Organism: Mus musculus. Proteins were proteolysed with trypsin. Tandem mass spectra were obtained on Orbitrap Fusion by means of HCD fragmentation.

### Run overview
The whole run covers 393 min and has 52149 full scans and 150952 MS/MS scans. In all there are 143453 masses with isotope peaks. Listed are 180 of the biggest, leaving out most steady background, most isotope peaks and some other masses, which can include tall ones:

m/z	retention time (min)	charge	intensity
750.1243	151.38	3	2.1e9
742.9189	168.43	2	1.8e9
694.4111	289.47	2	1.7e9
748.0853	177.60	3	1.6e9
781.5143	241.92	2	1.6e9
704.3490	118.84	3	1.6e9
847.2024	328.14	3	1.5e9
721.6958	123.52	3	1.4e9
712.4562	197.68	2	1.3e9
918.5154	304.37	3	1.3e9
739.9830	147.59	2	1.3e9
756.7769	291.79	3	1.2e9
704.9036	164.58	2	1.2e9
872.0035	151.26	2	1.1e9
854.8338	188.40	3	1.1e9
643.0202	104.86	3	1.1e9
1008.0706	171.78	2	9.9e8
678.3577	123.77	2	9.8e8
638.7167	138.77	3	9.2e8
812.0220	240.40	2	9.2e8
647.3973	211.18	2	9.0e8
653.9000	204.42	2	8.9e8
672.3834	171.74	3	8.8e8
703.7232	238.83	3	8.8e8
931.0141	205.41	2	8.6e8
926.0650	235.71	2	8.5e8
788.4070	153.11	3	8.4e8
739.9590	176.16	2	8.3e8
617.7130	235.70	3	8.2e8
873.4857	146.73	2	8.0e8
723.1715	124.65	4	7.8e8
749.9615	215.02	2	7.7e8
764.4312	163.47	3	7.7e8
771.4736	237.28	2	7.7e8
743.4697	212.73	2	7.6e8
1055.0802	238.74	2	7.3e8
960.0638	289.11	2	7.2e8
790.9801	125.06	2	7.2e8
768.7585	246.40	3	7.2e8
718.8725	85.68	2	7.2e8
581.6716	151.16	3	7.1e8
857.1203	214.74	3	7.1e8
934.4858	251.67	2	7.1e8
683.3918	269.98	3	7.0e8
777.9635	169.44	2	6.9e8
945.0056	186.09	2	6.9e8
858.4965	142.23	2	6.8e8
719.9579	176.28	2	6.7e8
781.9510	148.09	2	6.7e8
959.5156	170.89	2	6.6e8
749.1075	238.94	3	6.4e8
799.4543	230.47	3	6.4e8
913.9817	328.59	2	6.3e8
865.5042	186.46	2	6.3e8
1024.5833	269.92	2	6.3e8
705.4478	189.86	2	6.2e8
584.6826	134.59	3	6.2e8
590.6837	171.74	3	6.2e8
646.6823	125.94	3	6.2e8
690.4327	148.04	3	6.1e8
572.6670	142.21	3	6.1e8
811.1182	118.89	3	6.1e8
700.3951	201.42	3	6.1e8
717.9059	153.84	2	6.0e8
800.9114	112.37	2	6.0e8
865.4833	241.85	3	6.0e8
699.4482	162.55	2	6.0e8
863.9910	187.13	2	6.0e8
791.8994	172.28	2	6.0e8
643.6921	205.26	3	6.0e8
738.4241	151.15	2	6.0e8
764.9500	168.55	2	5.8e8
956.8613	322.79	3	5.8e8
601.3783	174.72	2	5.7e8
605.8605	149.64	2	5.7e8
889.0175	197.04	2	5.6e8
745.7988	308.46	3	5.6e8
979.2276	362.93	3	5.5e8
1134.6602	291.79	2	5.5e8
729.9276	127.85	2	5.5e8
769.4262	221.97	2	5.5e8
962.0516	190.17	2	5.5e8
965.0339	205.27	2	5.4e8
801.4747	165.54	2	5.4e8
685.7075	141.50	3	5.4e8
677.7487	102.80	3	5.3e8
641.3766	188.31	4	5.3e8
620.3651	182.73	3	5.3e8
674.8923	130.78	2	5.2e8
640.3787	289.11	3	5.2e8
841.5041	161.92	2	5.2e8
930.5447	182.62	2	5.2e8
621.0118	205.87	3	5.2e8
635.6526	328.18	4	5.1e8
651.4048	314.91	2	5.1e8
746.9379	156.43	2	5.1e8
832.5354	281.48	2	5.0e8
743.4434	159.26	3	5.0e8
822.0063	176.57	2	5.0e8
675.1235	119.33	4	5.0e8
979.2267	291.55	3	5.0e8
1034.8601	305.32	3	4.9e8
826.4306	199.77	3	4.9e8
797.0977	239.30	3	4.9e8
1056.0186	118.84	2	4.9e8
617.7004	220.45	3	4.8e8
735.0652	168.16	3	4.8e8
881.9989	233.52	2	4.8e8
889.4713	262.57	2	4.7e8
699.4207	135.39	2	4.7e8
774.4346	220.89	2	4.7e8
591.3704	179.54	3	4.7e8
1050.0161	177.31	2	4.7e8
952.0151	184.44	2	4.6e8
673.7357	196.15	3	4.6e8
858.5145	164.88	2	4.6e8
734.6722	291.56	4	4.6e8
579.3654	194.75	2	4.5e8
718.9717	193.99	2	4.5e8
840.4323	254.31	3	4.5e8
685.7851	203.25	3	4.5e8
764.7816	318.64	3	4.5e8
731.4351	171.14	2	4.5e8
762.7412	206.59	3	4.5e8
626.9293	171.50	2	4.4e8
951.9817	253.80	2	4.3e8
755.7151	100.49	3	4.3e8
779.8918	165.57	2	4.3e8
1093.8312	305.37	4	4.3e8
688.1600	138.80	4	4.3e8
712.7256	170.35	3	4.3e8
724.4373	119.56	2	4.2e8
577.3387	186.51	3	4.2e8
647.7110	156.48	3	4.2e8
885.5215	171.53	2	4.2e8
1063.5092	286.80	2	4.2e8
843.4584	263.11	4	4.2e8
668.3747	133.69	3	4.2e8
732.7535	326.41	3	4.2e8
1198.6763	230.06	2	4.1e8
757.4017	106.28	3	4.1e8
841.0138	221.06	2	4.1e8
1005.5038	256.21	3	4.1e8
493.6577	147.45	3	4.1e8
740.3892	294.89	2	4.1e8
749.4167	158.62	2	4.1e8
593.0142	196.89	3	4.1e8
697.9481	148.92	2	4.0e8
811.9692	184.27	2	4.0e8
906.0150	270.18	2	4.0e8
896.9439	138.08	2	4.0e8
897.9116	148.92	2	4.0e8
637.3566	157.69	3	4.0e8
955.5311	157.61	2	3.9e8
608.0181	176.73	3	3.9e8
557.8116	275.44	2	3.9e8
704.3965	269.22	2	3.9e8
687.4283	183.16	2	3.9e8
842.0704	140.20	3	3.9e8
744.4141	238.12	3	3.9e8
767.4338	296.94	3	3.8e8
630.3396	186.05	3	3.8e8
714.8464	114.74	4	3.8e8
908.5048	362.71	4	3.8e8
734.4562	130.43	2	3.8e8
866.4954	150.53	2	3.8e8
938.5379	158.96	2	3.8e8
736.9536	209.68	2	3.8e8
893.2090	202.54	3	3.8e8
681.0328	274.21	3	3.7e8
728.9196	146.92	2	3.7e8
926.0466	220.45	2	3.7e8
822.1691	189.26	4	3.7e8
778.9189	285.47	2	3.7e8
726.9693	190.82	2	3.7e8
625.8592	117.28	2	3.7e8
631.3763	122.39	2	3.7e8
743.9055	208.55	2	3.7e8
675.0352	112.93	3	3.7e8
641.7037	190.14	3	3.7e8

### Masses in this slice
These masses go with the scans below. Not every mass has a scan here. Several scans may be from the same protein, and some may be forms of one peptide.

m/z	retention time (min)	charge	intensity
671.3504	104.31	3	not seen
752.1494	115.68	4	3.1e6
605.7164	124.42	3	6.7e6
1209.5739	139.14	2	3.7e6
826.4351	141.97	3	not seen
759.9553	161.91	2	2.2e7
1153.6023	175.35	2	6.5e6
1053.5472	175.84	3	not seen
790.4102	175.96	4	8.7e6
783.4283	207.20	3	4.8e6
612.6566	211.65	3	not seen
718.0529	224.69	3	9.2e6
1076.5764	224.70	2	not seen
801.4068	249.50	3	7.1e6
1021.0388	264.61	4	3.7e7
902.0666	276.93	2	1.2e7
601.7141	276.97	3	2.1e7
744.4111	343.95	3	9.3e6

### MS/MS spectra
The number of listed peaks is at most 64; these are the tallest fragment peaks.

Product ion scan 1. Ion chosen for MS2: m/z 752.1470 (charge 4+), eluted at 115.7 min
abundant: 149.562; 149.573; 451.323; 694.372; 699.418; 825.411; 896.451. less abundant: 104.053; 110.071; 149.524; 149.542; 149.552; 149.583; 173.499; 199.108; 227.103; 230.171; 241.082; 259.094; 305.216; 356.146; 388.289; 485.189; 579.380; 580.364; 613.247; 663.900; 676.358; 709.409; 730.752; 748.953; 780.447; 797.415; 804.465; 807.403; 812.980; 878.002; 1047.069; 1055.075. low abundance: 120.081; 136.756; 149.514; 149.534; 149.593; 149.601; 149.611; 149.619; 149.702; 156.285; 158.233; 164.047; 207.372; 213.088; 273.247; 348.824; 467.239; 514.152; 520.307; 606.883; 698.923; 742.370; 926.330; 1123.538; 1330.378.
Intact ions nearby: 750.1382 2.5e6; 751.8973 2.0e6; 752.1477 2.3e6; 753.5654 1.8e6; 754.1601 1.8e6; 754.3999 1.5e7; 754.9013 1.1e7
Fragment assignments:
mz,ion
451.323,y1
580.364,y2
709.409,y3
780.447,y4
606.883,y5^2
663.900,y6^2
699.418,y7^2
748.953,y8^2
812.980,y9^2
1055.075,y13^2
520.307,b2
694.372,b4
825.411,b5
896.451,b6
804.465,y9-NH3^2
676.358,b4-H2O
807.403,b5-H2O
797.415,a5
199.108,internal PE-CO
227.103,internal PE
241.082,internal EE-H2O
259.094,internal EE
356.146,internal PEE
485.189,internal PEEE
613.247,internal PEEEQ
104.053,imm. M
305.216,whole tag
Possible identities: {"[TMTpro]-SQSSMAPEEEQVANK[TMTpro]AEEK[TMTpro] via the M+1 peak": 0.95}
Source protein: SWI/SNF-related matrix-associated actin-dependent regulator of chromatin subfamily E member 1 (Smarce1, O54941)

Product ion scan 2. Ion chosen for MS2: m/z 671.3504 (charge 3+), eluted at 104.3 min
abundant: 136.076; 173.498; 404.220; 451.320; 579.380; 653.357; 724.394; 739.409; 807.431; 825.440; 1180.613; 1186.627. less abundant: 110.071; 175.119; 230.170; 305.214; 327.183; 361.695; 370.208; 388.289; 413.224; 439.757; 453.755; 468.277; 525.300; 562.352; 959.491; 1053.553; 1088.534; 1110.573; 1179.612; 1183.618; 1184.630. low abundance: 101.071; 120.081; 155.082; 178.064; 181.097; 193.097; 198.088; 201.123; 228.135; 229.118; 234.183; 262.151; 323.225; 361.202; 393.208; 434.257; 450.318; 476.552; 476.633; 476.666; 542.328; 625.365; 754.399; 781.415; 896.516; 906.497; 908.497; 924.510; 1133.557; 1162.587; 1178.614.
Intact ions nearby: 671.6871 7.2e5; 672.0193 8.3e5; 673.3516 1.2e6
Fragment assignments:
mz,ion
451.320,y1
579.380,y2
739.409,y3
370.208,y3^2
959.491,y5
1088.534,y6
468.277,b1
525.300,b2
653.357,b3
724.394,b4
825.440,b5
924.510,b6
1053.553,b7
1110.573,b8
562.352,y2-NH3
361.695,y3-NH3^2
807.431,b5-H2O
906.497,b6-H2O
625.365,a3
896.516,a6
201.123,internal TV
229.118,internal VE
101.071,imm. Q
136.076,imm. Y
305.214,whole tag
Possible identities: {"[TMTpro]-YGQATVEGYC[Carbamidomethyl]QK[TMTpro]": 0.99}
Source protein: Phosphoacetylglucosamine mutase (Pgm3, Q9CYR6)

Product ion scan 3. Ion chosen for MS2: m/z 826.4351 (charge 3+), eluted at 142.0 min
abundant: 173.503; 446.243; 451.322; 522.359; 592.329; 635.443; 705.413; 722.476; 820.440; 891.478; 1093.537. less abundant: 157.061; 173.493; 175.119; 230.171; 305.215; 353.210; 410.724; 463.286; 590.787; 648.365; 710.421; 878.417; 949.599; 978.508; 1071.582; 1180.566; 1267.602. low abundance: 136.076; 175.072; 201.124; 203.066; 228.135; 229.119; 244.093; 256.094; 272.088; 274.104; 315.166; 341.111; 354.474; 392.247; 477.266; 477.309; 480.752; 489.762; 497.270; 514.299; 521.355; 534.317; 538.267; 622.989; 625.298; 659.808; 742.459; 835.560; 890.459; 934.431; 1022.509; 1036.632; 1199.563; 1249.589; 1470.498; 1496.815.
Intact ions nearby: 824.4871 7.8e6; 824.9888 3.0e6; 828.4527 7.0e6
Fragment assignments:
mz,ion
451.322,y1
522.359,y2
635.443,y3
722.476,y4
835.560,y5
949.599,y6
1036.632,y7
392.247,b1
463.286,b2
592.329,b3
705.413,b4
820.440,b5
891.478,b6
978.508,b7
1093.537,b8
1180.566,b9
1267.602,b10
1249.589,b10-H2O
157.061,internal SS-H2O
175.072,internal SS
201.124,internal LS
203.066,internal SD
228.135,internal NL
229.119,internal LD
256.094,internal DAS-H2O
274.104,internal DAS
315.166,internal SNL
305.215,whole tag
Possible identities: {"[TMTpro]-SAELDASDSSSSSNLSLAK[TMTpro]": 0.99}
Source protein: MAP/microtubule affinity-regulating kinase 3 (Mark3, Q03141)

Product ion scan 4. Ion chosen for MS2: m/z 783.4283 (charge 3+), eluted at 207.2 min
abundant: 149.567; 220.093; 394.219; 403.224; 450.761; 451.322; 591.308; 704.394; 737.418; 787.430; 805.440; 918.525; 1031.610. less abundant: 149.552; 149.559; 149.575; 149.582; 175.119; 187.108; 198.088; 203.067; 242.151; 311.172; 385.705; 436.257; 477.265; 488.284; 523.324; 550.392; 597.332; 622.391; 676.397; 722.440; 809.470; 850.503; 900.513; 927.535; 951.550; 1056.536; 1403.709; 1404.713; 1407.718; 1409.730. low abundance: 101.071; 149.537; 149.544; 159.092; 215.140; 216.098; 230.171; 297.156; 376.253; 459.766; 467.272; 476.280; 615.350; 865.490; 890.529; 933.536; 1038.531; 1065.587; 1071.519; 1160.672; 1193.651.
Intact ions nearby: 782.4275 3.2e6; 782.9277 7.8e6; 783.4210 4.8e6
Fragment assignments:
mz,ion
451.322,y1
550.392,y2
722.440,y4
809.470,y5
1056.536,y7
376.253,b1
523.324,b2
622.391,b3
737.418,b4
850.503,b5
951.550,b6
1065.587,b7
1193.651,b8
1038.531,y7-H2O
933.536,b6-H2O
101.071,imm. Q
Possible identities: {"[TMTpro]-AFVDLTNQVSC[Carbamidomethyl]SGDVK[TMTpro]": 0.90}
Source protein: Phosphoacetylglucosamine mutase (Pgm3, Q9CYR6)

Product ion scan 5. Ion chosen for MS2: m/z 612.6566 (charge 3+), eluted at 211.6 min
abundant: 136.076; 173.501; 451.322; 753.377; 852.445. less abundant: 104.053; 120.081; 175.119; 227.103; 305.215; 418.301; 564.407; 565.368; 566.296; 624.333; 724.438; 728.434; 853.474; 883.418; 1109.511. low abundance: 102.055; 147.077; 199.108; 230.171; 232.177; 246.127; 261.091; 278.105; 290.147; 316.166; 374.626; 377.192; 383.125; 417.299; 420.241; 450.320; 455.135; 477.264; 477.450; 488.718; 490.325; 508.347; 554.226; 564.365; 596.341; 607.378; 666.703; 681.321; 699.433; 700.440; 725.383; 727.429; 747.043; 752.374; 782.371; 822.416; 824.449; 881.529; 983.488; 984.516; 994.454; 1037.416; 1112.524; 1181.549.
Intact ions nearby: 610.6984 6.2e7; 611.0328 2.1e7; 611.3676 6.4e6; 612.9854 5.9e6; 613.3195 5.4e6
Fragment assignments:
mz,ion
451.322,y1
564.407,y2
724.438,y3
853.474,y4
984.516,y5
420.241,b1
477.264,b2
624.333,b3
753.377,b4
852.445,b5
983.488,b6
1112.524,b7
596.341,a3
725.383,a4
824.449,a5
261.091,internal ME
102.055,imm. E
104.053,imm. M
120.081,imm. F
305.215,whole tag
Possible identities: {"[TMTpro]-DGFEVMEC[Carbamidomethyl]IK[TMTpro]": 0.99}
Source protein: WD repeat-containing protein 70 (Wdr70, Q3TWF6)

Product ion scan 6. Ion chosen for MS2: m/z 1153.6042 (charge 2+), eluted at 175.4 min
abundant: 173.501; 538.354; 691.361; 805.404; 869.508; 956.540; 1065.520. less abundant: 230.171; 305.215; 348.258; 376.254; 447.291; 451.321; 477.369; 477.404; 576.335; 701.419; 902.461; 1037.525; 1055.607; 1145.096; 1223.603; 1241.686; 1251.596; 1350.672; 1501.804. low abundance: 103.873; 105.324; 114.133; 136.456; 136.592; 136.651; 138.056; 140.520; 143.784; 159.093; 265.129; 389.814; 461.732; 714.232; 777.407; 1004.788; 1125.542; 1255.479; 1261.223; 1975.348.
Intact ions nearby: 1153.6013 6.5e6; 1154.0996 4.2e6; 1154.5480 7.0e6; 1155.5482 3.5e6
Fragment assignments:
mz,ion
451.321,y1
538.354,y2
701.419,y3
869.508,y5
956.540,y6
1055.607,y7
1241.686,y8
1501.804,y10
376.254,b1
447.291,b2
576.335,b3
691.361,b4
805.404,b5
902.461,b6
1065.520,b7
1251.596,b8
1350.672,b9
348.258,a1
777.407,a5
1037.525,a7
1223.603,a8
1145.096,prec-NH3^2
159.093,imm. W
305.215,whole tag
Possible identities: {"[TMTpro]-AAEDNPYWVSPAYSK[TMTpro]": 0.99}
Source protein: WD repeat-containing protein 70 (Wdr70, Q3TWF6)

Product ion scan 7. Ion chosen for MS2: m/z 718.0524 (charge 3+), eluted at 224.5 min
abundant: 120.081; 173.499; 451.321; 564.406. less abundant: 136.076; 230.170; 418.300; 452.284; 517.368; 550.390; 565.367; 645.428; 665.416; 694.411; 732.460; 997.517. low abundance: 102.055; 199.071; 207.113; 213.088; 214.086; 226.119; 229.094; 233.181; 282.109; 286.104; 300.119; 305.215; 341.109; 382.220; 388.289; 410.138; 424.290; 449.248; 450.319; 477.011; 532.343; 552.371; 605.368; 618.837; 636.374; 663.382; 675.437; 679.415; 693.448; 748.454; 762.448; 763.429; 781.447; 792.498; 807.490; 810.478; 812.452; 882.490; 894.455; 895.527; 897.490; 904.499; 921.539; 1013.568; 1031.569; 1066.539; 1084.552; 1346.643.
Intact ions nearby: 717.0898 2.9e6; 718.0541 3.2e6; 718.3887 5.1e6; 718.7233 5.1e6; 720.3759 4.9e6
Fragment assignments:
mz,ion
451.321,y1
564.406,y2
693.448,y3
807.490,y4
921.539,y5
452.284,b1
565.367,b2
694.411,b3
781.447,b4
882.490,b5
997.517,b6
1084.552,b7
675.437,y3-H2O
763.429,b4-H2O
1066.539,b7-H2O
424.290,a1
229.094,internal NN
102.055,imm. E
120.081,imm. F
305.215,whole tag
Possible identities: {"[TMTpro]-FLESTDSFNNELK[TMTpro]": 0.99}
Source protein: SWI/SNF-related matrix-associated actin-dependent regulator of chromatin subfamily E member 1 (Smarce1, O54941)

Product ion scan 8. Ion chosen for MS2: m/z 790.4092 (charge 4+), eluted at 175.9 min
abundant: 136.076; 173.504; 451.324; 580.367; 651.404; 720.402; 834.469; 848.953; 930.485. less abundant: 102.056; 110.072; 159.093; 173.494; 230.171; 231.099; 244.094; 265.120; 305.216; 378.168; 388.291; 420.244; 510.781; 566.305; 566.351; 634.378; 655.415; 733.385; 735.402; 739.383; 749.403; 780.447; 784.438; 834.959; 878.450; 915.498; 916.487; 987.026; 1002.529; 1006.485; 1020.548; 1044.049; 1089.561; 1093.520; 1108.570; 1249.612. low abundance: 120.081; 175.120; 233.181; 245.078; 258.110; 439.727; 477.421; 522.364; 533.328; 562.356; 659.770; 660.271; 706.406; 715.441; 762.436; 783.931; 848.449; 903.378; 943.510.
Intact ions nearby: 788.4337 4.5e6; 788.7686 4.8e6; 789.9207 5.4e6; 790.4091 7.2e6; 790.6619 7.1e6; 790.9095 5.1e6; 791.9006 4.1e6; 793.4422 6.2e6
Fragment assignments:
mz,ion
451.324,y1
580.367,y2
651.404,y3
780.447,y4
943.510,y5
420.244,b1
533.328,b2
634.378,b3
749.403,b4
878.450,b5
720.402,b7^2
784.438,b8^2
848.953,b9^2
930.485,b10^2
987.026,b11^2
1044.049,b12^2
1108.570,b13^2
562.356,y2-H2O
762.436,y4-H2O
244.094,internal NE
245.078,internal DE
258.110,internal QE
102.056,imm. E
136.076,imm. Y
305.216,whole tag
Possible identities: {"[TMTpro]-DLTDEEK[TMTpro]QEYLNEYEAEK[TMTpro]": 0.99}
Source protein: SWI/SNF-related matrix-associated actin-dependent regulator of chromatin subfamily E member 1 (Smarce1, O54941)

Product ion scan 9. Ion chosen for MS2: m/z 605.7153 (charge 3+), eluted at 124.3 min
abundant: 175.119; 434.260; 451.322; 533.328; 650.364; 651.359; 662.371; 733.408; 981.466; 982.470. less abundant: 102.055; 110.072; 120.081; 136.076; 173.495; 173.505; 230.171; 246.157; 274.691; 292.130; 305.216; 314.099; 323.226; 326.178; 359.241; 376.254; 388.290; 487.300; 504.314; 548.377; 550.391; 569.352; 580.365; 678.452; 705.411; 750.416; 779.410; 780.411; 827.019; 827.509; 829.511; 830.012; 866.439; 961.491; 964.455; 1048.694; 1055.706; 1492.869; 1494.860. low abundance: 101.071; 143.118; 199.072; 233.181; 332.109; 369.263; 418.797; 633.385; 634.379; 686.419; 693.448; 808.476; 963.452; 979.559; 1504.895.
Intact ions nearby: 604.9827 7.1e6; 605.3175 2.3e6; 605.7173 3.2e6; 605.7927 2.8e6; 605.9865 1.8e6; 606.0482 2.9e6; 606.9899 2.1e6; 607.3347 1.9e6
Fragment assignments:
mz,ion
451.322,y1
550.391,y2
678.452,y3
979.559,y5
369.263,b1^2
418.797,b2^2
569.352,b4^2
633.385,b5^2
101.071,imm. Q
305.216,whole tag
Possible identities: {"[TMTpro]-K[TMTpro]VWDQVK[TMTpro]": 0.90}
Source protein: SWI/SNF-related matrix-associated actin-dependent regulator of chromatin subfamily E member 1 (Smarce1, O54941)

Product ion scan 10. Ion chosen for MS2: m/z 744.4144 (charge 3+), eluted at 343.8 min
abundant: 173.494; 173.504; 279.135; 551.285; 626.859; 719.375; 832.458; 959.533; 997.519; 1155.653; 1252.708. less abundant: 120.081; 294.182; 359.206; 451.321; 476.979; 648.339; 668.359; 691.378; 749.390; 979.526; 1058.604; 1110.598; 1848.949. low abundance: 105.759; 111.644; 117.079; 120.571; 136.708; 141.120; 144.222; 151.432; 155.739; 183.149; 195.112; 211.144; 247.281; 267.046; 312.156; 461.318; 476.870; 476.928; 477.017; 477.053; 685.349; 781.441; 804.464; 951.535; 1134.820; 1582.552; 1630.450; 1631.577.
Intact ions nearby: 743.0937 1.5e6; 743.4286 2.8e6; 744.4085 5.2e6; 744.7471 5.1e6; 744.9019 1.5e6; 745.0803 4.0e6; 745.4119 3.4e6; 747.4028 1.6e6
Fragment assignments:
mz,ion
359.206,y3
749.390,y7
959.533,y9
1058.604,y10
1155.653,y11
1252.708,y12
626.859,y12^2
551.285,b2
648.339,b3
719.375,b4
832.458,b5
979.526,b6
691.378,a4
804.464,a5
951.535,a6
183.149,internal PL-CO
195.112,internal PP
211.144,internal PL
294.182,internal PPV
120.081,imm. F
Possible identities: {"[TMTpro]-MDPALFPPVPLFSGVPSR": 0.99}
Source protein: Mannosyl-oligosaccharide glucosidase (Mogs, Q80UM7)

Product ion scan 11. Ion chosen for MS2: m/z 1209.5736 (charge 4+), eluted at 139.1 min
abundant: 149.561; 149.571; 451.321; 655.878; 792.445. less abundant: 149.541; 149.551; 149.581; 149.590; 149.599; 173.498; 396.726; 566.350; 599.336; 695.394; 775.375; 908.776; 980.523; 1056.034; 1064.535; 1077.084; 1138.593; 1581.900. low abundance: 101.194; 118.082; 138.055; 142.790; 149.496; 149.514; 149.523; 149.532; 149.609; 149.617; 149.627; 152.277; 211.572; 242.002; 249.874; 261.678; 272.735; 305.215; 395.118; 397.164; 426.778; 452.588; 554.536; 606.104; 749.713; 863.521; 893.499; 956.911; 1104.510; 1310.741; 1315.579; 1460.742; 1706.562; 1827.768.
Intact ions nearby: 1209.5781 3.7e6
Fragment assignments:
mz,ion
451.321,y1
566.350,y2
695.394,y3
792.445,y4
396.726,y4^2
893.499,y5
980.523,y6
1138.593,y8
426.778,b2^2
599.336,b5^2
1310.741,b6
655.878,b6^2
1064.535,b13^2
1056.034,b13-NH3^2
305.215,whole tag
Possible identities: {"[TMTpro]-K[TMTpro]DEESIPMETEETHLEDTAESQQN[Deamidated]GEEGTSTPEDK[TMTpro] via the M+1 peak": 0.75, "[TMTpro]-K[TMTpro]DEESIPMETEETHLEDTAESQQNGEEGTSTPEDK[TMTpro] via the M+2 peak": 0.05}
The 1 Da shift has two readings: isotope or deamidation.
Source protein: SWI/SNF-related matrix-associated actin-dependent regulator of chromatin subfamily E member 1 (Smarce1, O54941), if the peptide is right

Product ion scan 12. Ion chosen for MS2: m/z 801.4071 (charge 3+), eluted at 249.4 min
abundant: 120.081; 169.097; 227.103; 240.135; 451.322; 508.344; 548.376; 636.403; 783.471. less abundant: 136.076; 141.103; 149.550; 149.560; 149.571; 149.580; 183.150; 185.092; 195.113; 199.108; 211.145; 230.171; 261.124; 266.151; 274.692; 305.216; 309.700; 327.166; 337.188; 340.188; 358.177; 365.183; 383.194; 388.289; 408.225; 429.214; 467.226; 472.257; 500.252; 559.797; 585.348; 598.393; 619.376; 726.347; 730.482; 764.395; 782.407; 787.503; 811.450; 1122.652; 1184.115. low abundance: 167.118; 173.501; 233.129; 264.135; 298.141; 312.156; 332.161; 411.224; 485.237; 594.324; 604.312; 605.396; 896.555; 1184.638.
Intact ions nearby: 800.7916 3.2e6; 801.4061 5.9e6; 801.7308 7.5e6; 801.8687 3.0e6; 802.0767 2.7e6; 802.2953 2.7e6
Fragment assignments:
mz,ion
451.322,y1
508.344,y2
636.403,y3
783.471,y4
896.555,y5
1122.652,y7
811.450,y12^2
619.376,y3-NH3
312.156,b3-H2O
240.135,internal AAP
298.141,internal APE
332.161,internal PYA
340.188,internal PEL
358.177,internal PPY
411.224,internal APEL
429.214,internal PPYA
500.252,internal PPYAA
120.081,imm. F
136.076,imm. Y
305.216,whole tag
Possible identities: {"LDTFC[Carbamidomethyl]GSPPYAAPELFQGK[TMTpro]": 0.90}
Source protein: MAP/microtubule affinity-regulating kinase 3 (Mark3, Q03141) (or a close relative)

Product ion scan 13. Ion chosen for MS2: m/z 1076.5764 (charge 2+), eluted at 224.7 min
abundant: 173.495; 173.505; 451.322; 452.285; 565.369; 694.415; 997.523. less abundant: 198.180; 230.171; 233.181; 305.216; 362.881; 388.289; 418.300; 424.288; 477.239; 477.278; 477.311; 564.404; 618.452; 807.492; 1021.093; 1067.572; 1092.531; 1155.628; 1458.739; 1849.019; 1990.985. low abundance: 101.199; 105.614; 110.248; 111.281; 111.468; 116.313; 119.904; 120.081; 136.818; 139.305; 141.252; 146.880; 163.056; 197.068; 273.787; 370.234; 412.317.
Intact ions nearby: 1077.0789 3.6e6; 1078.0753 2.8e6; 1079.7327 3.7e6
Same neutral mass as scan 7, in a different charge state and at about the same time. The peaks in common include that scan's b1, b2, b3, b6, y1, y2 and y4.
Fragment assignments:
mz,ion
451.322,y1
564.404,y2
807.492,y4
1155.628,y7
1458.739,y10
452.285,b1
565.369,b2
694.415,b3
997.523,b6
424.288,a1
1067.572,prec-H2O^2
120.081,imm. F
305.216,whole tag
Possible identities: {"[TMTpro]-FLESTDSFNNELK[TMTpro]": 0.99}
Source protein: SWI/SNF-related matrix-associated actin-dependent regulator of chromatin subfamily E member 1 (Smarce1, O54941)

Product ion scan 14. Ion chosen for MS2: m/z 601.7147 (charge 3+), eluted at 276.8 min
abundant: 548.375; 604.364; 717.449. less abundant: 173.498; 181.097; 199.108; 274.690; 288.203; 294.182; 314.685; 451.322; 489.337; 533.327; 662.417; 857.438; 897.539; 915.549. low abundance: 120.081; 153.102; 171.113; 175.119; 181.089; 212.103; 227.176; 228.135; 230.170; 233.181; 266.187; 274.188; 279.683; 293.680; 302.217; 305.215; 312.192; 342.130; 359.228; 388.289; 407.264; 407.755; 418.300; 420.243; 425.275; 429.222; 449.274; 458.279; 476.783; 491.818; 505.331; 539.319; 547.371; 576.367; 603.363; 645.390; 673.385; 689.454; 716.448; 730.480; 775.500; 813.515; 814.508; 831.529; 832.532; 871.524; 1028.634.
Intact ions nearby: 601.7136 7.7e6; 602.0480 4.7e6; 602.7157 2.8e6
Fragment assignments:
mz,ion
451.322,y1
548.375,y2
274.690,y2^2
662.417,y3
775.500,y4
420.243,b1
533.327,b2
604.364,b3
717.449,b4
814.508,b5
915.549,b6
1028.634,b7
645.390,y3-NH3
897.539,b6-H2O
505.331,a2
576.367,a3
689.454,a4
171.113,internal PT-CO
181.097,internal PT-H2O
199.108,internal PT
212.103,internal NP
227.176,internal LL
228.135,internal LN
294.182,internal LPT-H2O
312.192,internal LPT
425.275,internal LPTL
539.319,internal PTLLN
305.215,whole tag
Possible identities: {"[TMTpro]-DLALPTLLNPK[TMTpro]": 0.99}
Source protein: Mannosyl-oligosaccharide glucosidase (Mogs, Q80UM7)

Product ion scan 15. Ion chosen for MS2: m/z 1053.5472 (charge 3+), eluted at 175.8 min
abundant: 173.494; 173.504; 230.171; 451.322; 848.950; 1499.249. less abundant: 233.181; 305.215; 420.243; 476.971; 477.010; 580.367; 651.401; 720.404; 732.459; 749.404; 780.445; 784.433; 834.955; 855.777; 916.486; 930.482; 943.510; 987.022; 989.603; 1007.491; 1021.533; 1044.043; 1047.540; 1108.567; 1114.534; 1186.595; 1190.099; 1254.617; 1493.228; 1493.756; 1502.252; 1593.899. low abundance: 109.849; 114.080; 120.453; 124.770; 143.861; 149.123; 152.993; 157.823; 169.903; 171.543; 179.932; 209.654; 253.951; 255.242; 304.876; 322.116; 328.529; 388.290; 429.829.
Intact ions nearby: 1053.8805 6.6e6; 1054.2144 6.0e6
Same neutral mass as scan 8, at another charge and at about the same time. Recurring here: that scan's b11^2, b12^2, b13^2, y1, y2, y3, y4 and y5.
Fragment assignments:
mz,ion
451.322,y1
580.367,y2
651.401,y3
780.445,y4
943.510,y5
1186.595,y7
420.243,b1
749.404,b4
1007.491,b6
720.404,b7^2
784.433,b8^2
848.950,b9^2
930.482,b10^2
987.022,b11^2
1044.043,b12^2
1108.567,b13^2
1190.099,b14^2
1254.617,b15^2
1047.540,prec-H2O^3
305.215,whole tag
Possible identities: {"[TMTpro]-DLTDEEK[TMTpro]QEYLNEYEAEK[TMTpro]": 0.99}
Source protein: SWI/SNF-related matrix-associated actin-dependent regulator of chromatin subfamily E member 1 (Smarce1, O54941)

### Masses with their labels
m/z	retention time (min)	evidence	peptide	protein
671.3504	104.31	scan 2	[TMTpro]-YGQATVEGYC[Carbamidomethyl]QK[TMTpro]	Pgm3
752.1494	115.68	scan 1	[TMTpro]-SQSSMAPEEEQVANK[TMTpro]AEEK[TMTpro] via the M+1 peak	Smarce1
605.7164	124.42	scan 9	[TMTpro]-K[TMTpro]VWDQVK[TMTpro]	Smarce1
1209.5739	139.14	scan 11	[TMTpro]-K[TMTpro]DEESIPMETEETHLEDTAESQQN[Deamidated]GEEGTSTPEDK[TMTpro] via the M+1 peak (uncertain)	Smarce1, if the peptide is right
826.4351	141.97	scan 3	[TMTpro]-SAELDASDSSSSSNLSLAK[TMTpro]	Mark3
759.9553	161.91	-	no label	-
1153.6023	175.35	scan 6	[TMTpro]-AAEDNPYWVSPAYSK[TMTpro]	Wdr70
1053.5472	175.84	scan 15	[TMTpro]-DLTDEEK[TMTpro]QEYLNEYEAEK[TMTpro]	Smarce1
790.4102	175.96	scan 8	[TMTpro]-DLTDEEK[TMTpro]QEYLNEYEAEK[TMTpro]	Smarce1
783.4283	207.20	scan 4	[TMTpro]-AFVDLTNQVSC[Carbamidomethyl]SGDVK[TMTpro]	Pgm3
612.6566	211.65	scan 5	[TMTpro]-DGFEVMEC[Carbamidomethyl]IK[TMTpro]	Wdr70
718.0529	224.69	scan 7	[TMTpro]-FLESTDSFNNELK[TMTpro]	Smarce1
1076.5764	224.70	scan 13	[TMTpro]-FLESTDSFNNELK[TMTpro]	Smarce1
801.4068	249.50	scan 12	LDTFC[Carbamidomethyl]GSPPYAAPELFQGK[TMTpro]	Mark3 (or a close relative)
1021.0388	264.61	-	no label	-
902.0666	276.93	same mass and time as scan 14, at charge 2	[TMTpro]-DLALPTLLNPK[TMTpro]	Mogs
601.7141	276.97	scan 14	[TMTpro]-DLALPTLLNPK[TMTpro]	Mogs
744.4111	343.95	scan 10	[TMTpro]-MDPALFPPVPLFSGVPSR	Mogs

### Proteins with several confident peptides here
- Scans 1, 7, 8, 9, 13 and 15: 4 peptides of SWI/SNF-related matrix-associated actin-dependent regulator of chromatin subfamily E member 1 (Smarce1, O54941). These scans cover residues 79-85, 106-123, 259-271 and 314-332 of its 411 residues. Scan 11 may belong here too.
- Scans 2 and 4: 2 peptides of Phosphoacetylglucosamine mutase (Pgm3, Q9CYR6). These scans cover residues 175-186 and 190-205 of its 542 residues.
- Scans 3 and 12: 2 peptides of MAP/microtubule affinity-regulating kinase 3 (Mark3, Q03141). These scans cover residues 209-227 and 368-386 of its 753 residues. 1 of the peptides could also come from a close relative.
- Scans 5 and 6: 2 peptides of WD repeat-containing protein 70 (Wdr70, Q3TWF6). These scans cover residues 262-271 and 615-629 of its 657 residues.
- Scans 10 and 14: 2 peptides of Mannosyl-oligosaccharide glucosidase (Mogs, Q80UM7). These scans cover residues 421-438 and 563-573 of its 834 residues.